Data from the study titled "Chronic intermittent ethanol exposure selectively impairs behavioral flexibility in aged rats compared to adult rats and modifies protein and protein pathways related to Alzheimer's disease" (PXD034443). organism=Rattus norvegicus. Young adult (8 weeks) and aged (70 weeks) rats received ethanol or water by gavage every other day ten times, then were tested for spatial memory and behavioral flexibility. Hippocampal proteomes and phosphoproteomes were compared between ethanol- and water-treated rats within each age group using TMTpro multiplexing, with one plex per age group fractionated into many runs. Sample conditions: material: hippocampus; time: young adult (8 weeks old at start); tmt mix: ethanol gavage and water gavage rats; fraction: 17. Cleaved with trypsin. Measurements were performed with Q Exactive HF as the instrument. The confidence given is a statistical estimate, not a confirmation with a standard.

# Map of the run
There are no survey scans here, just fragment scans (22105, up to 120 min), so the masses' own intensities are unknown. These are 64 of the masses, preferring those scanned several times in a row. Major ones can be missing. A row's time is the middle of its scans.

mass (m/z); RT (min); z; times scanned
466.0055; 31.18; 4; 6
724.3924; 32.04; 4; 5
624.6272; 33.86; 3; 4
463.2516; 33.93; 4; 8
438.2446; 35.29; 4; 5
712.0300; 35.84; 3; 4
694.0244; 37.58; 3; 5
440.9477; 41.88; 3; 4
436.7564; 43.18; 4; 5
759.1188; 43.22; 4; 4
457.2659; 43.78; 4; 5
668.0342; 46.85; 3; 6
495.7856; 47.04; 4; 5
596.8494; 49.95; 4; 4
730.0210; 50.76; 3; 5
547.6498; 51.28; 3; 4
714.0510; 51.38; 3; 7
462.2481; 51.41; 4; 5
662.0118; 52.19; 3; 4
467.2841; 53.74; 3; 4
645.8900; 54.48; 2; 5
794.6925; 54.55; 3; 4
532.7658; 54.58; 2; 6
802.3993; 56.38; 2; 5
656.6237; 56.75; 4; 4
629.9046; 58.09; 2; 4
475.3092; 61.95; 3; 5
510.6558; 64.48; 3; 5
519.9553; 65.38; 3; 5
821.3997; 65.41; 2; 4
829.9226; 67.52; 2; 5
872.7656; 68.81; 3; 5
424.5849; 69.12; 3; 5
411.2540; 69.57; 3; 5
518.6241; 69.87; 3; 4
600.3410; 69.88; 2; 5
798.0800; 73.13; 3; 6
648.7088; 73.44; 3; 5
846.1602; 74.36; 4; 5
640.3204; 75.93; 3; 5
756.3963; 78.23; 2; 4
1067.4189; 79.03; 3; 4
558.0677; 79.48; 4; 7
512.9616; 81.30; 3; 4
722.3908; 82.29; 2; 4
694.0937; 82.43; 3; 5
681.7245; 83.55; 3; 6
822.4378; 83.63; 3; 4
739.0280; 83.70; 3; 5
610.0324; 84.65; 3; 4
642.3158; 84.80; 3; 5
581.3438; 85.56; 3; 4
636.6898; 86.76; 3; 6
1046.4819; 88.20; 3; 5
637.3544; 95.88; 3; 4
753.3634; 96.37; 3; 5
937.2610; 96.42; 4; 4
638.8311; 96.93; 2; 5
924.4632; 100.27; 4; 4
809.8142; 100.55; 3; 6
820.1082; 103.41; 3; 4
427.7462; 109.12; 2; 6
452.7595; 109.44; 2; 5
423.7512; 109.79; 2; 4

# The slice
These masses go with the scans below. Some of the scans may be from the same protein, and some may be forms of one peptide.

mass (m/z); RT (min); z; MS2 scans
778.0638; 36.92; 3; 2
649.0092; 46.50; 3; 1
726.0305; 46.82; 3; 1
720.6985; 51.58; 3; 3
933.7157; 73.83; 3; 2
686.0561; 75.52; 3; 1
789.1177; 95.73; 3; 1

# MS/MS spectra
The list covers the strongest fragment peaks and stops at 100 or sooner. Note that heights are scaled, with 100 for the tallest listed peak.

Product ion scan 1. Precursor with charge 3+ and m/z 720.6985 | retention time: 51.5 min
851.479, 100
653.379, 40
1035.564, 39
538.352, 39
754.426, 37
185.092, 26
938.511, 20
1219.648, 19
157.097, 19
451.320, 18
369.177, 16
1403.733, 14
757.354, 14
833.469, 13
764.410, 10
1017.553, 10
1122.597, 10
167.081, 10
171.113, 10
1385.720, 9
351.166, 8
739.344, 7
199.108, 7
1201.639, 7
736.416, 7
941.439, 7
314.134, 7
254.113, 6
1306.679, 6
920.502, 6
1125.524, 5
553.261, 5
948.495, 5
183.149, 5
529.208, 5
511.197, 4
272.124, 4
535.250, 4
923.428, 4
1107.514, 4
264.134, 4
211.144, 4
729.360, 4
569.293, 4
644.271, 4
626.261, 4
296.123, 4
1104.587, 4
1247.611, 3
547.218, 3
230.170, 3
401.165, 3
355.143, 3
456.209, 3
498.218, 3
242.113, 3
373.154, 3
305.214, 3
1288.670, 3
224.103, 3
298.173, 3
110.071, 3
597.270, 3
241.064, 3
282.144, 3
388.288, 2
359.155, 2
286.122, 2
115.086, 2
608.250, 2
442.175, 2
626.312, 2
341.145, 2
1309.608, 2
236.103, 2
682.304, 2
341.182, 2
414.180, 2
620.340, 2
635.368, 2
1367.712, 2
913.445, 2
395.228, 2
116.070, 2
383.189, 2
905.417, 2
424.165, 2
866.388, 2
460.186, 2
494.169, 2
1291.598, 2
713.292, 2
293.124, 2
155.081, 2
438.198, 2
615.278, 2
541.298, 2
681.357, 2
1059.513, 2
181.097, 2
Rank 1: MGPSSSPIPSPSPSPTDSK(tmtpro)
Estimated probability: 99%
From: Protein kinase C gamma type (Prkcg, P63319)
Ion assignments: 155.081 GP internal, 157.097 PS-CO internal, 167.081 PS-H2O internal, 171.113 PT-CO internal, 181.097 PT-H2O internal, 183.149 PI-CO internal, 185.092 PS internal, 199.108 PT internal, 211.144 PI internal, 224.103 GPS-H2O internal, 242.113 GPS internal, 254.113 PSS-H2O internal, 264.134 PSP-H2O internal, 272.124 PSS internal, 282.144 PSP internal, 286.122 b3, 296.123 PTD-H2O internal, 305.214 intact tag, 314.134 PTD internal, 355.143 b4-H2O, 359.155 PSSS internal, 369.177 PSPS internal, 373.154 b4, 395.228 SPIP internal, 401.165 SPTD internal, 442.175 b5-H2O, 451.320 y1, 456.209 PSSSP internal, 460.186 b5, 498.218 PSPTD internal, 529.208 b6-H2O, 538.352 y2, 547.218 b6, 553.261 PSPSPS internal, 569.293 PSSSPI internal, 626.261 b7-H2O, 635.368 y3-H2O, 644.271 b7, 653.379 y3, 729.360 a8, 736.416 y4-H2O, 739.344 b8-H2O, 754.426 y4, 757.354 b8, 833.469 y5-H2O, 851.479 y5, 913.445 a10, 920.502 y6-H2O, 923.428 b10-H2O, 938.511 y6, 941.439 b10, 1017.553 y7-H2O, 1035.564 y7, 1104.587 y8-H2O, 1107.514 b12-H2O, 1122.597 y8, 1125.524 b12, 1201.639 y9-H2O, 1219.648 y9, 1288.670 y10-H2O, 1291.598 b14-H2O, 1306.679 y10, 1309.608 b14, 1385.720 y11-H2O, 1403.733 y11

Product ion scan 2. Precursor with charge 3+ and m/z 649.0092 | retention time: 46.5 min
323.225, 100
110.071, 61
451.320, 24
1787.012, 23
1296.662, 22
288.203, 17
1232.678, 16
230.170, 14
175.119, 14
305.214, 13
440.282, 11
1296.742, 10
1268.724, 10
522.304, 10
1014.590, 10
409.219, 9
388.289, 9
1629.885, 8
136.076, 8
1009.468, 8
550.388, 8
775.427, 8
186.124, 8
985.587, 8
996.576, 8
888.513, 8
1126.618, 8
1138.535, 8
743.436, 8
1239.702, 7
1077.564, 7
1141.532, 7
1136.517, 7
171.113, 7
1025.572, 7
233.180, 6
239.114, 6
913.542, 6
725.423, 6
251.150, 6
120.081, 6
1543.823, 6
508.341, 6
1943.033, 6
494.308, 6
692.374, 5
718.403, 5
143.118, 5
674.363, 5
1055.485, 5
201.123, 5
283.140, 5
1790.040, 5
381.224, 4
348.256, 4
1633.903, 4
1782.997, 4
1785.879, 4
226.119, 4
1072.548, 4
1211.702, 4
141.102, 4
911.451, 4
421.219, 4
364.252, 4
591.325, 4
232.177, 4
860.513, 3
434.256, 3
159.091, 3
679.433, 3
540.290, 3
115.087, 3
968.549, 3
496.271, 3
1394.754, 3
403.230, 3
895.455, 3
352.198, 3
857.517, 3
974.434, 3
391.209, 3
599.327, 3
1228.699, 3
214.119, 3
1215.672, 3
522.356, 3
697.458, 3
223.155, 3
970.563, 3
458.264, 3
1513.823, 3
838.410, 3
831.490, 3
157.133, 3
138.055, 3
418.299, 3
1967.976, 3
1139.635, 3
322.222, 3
Rank 1: no peptide assigned

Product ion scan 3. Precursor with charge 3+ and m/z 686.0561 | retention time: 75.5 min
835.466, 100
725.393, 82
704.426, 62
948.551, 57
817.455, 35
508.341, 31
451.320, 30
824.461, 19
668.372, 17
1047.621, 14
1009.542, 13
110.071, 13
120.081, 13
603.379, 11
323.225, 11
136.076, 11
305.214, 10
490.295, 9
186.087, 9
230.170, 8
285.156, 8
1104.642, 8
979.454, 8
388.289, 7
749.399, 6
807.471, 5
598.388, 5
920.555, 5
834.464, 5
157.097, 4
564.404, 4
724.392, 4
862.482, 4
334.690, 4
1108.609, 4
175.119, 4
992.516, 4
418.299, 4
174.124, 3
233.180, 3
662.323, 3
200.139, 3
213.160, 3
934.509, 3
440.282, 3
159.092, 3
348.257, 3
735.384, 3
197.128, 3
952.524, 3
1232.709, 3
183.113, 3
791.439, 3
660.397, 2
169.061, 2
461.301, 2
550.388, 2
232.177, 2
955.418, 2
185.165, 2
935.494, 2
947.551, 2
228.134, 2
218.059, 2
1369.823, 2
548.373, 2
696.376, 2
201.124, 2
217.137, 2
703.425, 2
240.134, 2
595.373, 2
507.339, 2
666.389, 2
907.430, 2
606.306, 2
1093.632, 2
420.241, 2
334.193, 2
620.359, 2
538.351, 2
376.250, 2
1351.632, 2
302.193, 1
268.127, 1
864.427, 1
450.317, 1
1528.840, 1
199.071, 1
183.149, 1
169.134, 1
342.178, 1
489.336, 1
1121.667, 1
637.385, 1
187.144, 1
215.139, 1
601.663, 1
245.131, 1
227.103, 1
Rank 1: (tmtpro)-GQLTMIVGQVGC(cam)GK(tmtpro)
Estimated probability: 99%
From: ATP-binding cassette sub-family C member 8 (Abcc8, Q09429) (or a close relative)
Ion assignments: 157.097 VG internal, 185.165 IV-CO internal, 186.087 GQ internal, 187.144 LT-CO internal, 197.128 LT-H2O internal, 200.139 QV-CO internal, 213.160 IV internal, 215.139 LT internal, 217.137 MI-CO internal, 218.059 GC(cam) internal, 228.134 QV internal, 245.131 MI internal, 285.156 VGQ internal, 305.214 intact tag, 334.690 y3^2+, 342.178 GQVG internal, 451.320 y1, 490.295 b2, 508.341 y2, 603.379 b3, 668.372 y3, 704.426 b4, 725.393 y4, 807.471 a5, 817.455 b5-H2O, 824.461 y5, 835.466 b5, 920.555 a6, 935.494 y6-NH3, 948.551 b6, 952.524 y6, 992.516 y7-NH3, 1009.542 y7, 1047.621 b7, 1104.642 b8, 1108.609 y8, 1232.709 b9

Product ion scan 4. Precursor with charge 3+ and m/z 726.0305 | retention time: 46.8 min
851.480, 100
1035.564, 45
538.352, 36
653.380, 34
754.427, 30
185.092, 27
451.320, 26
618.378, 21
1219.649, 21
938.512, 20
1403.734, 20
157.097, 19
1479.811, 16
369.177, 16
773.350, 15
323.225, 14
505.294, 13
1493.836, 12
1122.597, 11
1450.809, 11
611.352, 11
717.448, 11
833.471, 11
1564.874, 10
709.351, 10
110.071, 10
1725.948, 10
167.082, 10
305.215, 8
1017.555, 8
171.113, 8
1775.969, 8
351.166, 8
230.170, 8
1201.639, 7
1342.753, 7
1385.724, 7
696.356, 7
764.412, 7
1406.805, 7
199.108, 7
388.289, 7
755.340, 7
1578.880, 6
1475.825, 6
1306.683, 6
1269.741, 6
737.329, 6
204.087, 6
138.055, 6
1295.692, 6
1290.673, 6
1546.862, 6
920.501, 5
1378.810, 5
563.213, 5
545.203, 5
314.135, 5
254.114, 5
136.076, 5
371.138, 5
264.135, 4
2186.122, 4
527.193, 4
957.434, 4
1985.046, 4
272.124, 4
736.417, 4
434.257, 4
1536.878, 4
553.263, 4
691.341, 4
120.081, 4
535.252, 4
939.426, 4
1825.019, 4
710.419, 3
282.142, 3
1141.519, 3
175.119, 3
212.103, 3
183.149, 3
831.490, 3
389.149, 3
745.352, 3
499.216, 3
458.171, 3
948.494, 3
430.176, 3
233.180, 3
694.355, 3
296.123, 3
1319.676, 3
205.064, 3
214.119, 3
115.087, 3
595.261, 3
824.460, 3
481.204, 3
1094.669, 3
Compared with scan 1, this peptide measures about 16.00 Da heavier. Recurring here: that scan's y4, y5, y6, y7, y8, y9, y10 and y11. Moved by the same mass: scan 1's b4 to 389.149, b6 to 563.213, b8 to 773.350, b10 to 957.434, b12 to 1141.519.
Rank 1: M(ox)GPSSSPIPSPSPSPTDSK(tmtpro)
Estimated probability: 98%
From: Protein kinase C gamma type (Prkcg, P63319)
Ion assignments: 157.097 PS-CO internal, 167.082 PS-H2O internal, 171.113 PT-CO internal, 185.092 PS internal, 199.108 PT internal, 205.064 b2, 254.114 PSS-H2O internal, 272.124 PSS internal, 296.123 PTD-H2O internal, 305.215 intact tag, 314.135 PTD internal, 369.177 PSPS internal, 371.138 b4-H2O, 389.149 b4, 451.320 y1, 458.171 b5-H2O, 499.216 b6-CH4SO, 538.352 y2, 545.203 b6-H2O, 553.263 PSPSPS internal, 563.213 b6, 653.380 y3, 709.351 b8-CH4SO, 736.417 y4-H2O, 745.352 a8, 754.427 y4, 755.340 b8-H2O, 773.350 b8, 833.471 y5-H2O, 851.480 y5, 920.501 y6-H2O, 938.512 y6, 939.426 b10-H2O, 957.434 b10, 1017.555 y7-H2O, 1035.564 y7, 1122.597 y8, 1141.519 b12, 1201.639 y9-H2O, 1219.649 y9, 1306.683 y10, 1385.724 y11-H2O, 1403.734 y11

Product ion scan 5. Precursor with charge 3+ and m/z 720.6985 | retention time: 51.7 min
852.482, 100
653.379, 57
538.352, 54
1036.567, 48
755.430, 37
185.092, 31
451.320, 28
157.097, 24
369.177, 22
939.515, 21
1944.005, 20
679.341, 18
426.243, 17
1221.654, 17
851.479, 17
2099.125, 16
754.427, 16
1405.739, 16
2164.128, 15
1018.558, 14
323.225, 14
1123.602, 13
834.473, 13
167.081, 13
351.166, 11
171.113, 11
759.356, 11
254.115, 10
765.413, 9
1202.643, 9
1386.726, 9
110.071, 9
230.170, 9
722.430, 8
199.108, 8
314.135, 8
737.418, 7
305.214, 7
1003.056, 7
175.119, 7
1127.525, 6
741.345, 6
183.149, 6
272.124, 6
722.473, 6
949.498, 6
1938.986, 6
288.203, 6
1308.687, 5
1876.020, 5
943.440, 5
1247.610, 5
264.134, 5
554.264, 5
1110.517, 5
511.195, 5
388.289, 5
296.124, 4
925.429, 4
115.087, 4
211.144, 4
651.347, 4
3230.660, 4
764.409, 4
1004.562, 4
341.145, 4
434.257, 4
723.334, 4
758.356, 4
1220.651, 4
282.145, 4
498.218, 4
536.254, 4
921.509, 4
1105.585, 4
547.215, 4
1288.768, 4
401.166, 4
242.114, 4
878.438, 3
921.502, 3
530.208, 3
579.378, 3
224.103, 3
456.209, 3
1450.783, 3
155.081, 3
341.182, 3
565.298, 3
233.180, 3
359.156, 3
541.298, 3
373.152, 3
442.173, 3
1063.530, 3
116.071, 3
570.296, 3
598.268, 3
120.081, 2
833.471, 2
The same precursor as scan 1 and at about the same time. The peaks in common include scan 1's b4, b6, y1, y2, y3, y4 and y5.
Rank 1: MGPSSSPIPSPSPSPTDSK(tmtpro)
Estimated probability: 90%
From: Protein kinase C gamma type (Prkcg, P63319)
Ion assignments: 224.103 GPS-H2O internal, 242.114 GPS internal, 254.115 PSS-H2O internal, 264.134 PSP-H2O internal, 272.124 PSS internal, 282.145 PSP internal, 296.124 PTD-H2O internal, 305.214 intact tag, 314.135 PTD internal, 359.156 PSSS internal, 369.177 PSPS internal, 373.152 b4, 401.166 SPTD internal, 426.243 y5^2+, 442.173 b5-H2O, 451.320 y1, 456.209 PSSSP internal, 498.218 PSPTD internal, 538.352 y2, 547.215 b6, 653.379 y3, 754.427 y4, 833.471 y5-H2O, 851.479 y5

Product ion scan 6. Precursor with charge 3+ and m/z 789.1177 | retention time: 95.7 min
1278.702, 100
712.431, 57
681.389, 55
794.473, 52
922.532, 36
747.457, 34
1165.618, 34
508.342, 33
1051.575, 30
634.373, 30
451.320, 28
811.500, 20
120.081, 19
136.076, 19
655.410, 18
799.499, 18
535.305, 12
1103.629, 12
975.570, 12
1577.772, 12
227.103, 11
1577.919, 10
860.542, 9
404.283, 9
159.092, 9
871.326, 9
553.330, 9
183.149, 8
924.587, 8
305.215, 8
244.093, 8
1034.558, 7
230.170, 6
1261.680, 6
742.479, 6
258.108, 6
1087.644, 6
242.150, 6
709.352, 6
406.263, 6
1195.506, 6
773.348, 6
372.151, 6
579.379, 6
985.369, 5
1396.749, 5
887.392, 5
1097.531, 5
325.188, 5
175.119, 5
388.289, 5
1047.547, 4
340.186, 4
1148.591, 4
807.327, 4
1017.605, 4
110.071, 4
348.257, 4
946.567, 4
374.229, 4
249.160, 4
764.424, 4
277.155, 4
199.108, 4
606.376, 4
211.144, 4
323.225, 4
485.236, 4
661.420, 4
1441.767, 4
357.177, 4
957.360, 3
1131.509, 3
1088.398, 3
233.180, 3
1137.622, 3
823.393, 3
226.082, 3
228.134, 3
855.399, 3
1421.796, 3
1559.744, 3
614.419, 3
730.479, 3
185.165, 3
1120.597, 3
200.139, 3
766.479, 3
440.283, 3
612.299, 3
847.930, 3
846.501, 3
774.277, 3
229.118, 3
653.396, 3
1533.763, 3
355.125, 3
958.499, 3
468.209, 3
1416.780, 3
Rank 1: (tmtpro)-TFQLQENLYLVGFGK(tmtpro)
Estimated probability: 99%
From: Glycerate kinase (Glyctk, Q0VGK3)
Ion assignments: 120.081 F immonium, 136.076 Y immonium, 200.139 NL-CO internal, 226.082 EN-H2O internal, 228.134 NL internal, 242.150 QL internal, 244.093 EN internal, 249.160 LY-CO internal, 258.108 QE internal, 277.155 LY internal, 305.215 intact tag, 357.177 ENL internal, 372.151 QEN internal, 406.263 b1, 451.320 y1, 485.236 LQEN internal, 508.342 y2, 553.330 b2, 653.396 a3, 655.410 y3, 681.389 b3, 712.431 y4, 766.479 a4, 794.473 b4, 811.500 y5, 922.532 b5, 924.587 y6, 1051.575 b6, 1087.644 y7, 1137.622 a7, 1148.591 b7-NH3, 1165.618 b7, 1261.680 b8-NH3, 1278.702 b8, 1441.767 b9

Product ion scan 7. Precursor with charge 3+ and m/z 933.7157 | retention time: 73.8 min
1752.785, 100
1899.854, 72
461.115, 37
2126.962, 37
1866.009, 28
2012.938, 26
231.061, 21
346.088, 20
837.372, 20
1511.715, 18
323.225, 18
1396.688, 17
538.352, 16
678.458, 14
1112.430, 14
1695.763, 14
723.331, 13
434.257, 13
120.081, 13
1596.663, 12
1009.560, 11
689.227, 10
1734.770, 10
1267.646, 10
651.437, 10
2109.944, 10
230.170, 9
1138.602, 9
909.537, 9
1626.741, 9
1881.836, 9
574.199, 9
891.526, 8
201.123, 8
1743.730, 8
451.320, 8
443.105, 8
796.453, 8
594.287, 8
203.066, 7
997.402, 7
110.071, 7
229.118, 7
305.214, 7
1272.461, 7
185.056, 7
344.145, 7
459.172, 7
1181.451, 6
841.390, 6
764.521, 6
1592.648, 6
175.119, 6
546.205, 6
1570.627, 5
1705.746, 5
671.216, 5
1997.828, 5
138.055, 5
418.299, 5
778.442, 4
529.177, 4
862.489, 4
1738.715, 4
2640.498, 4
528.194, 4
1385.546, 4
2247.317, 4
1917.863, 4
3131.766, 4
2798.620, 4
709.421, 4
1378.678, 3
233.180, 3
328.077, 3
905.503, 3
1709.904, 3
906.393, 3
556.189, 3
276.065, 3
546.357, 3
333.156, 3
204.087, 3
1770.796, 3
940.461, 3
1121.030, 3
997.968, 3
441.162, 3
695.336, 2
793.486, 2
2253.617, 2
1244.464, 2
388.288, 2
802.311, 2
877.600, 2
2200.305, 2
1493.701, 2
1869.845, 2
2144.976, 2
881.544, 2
Rank 1: unidentified

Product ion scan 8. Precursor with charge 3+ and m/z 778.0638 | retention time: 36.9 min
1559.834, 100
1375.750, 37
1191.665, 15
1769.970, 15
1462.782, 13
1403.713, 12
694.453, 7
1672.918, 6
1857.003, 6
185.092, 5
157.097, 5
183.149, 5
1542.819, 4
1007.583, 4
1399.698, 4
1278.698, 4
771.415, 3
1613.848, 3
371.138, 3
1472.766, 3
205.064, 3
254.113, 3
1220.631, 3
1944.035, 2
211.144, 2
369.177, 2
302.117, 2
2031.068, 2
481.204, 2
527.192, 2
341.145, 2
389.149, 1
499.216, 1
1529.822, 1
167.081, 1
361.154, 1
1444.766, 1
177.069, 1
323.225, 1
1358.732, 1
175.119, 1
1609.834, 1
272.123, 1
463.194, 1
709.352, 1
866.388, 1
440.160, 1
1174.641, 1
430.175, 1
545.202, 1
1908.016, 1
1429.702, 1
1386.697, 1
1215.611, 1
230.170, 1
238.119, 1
Compared with scan 4, this peptide measures about 156.10 Da heavier. Shared peaks include that scan's b2 and b4. Shifted by that mass: scan 4's y2 to 694.453 (y3 here), y5 to 1007.583 (y6 here), y7 to 1191.665 (y8 here), y8 to 1278.698 (y9 here), y9 to 1375.750 (y10 here).
Rank 1: M(ox)GPSSSPIPSPSPSPTDSK(tmtpro)R
Estimated probability: 98%
From: Protein kinase C gamma type (Prkcg, P63319)
Ion assignments: 157.097 PS-CO internal, 167.081 PS-H2O internal, 175.119 y1, 177.069 a2, 183.149 PI-CO internal, 185.092 PS internal, 205.064 b2, 211.144 PI internal, 238.119 b3-CH4SO, 254.113 PSS-H2O internal, 272.123 PSS internal, 302.117 b3, 361.154 a4, 369.177 PSPS internal, 371.138 b4-H2O, 389.149 b4, 499.216 b6-CH4SO, 545.202 b6-H2O, 694.453 y3, 709.352 b8-CH4SO, 771.415 y12-H2O^2+, 1007.583 y6, 1174.641 y8-NH3, 1191.665 y8, 1278.698 y9, 1358.732 y10-NH3, 1375.750 y10, 1444.766 y11-H2O, 1462.782 y11, 1542.819 y12-NH3, 1559.834 y12, 1672.918 y13, 1769.970 y14, 1857.003 y15, 1944.035 y16, 2031.068 y17

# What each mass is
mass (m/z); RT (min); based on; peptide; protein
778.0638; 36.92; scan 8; M(ox)GPSSSPIPSPSPSPTDSK(tmtpro)R; Prkcg
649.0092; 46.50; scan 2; unlabelled; -
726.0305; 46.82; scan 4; M(ox)GPSSSPIPSPSPSPTDSK(tmtpro); Prkcg
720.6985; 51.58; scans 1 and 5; MGPSSSPIPSPSPSPTDSK(tmtpro); Prkcg
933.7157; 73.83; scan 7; unlabelled; -
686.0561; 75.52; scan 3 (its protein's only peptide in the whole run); (tmtpro)-GQLTMIVGQVGC(cam)GK(tmtpro); Abcc8 (or a close relative) (rests on one peptide)
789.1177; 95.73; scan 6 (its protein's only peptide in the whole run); (tmtpro)-TFQLQENLYLVGFGK(tmtpro); Glyctk (rests on one peptide)

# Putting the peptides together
- Scans 1, 4, 5 and 8: 2 peptides of Protein kinase C gamma type (Prkcg, P63319). These scans cover residues 317-336 of its 697 residues.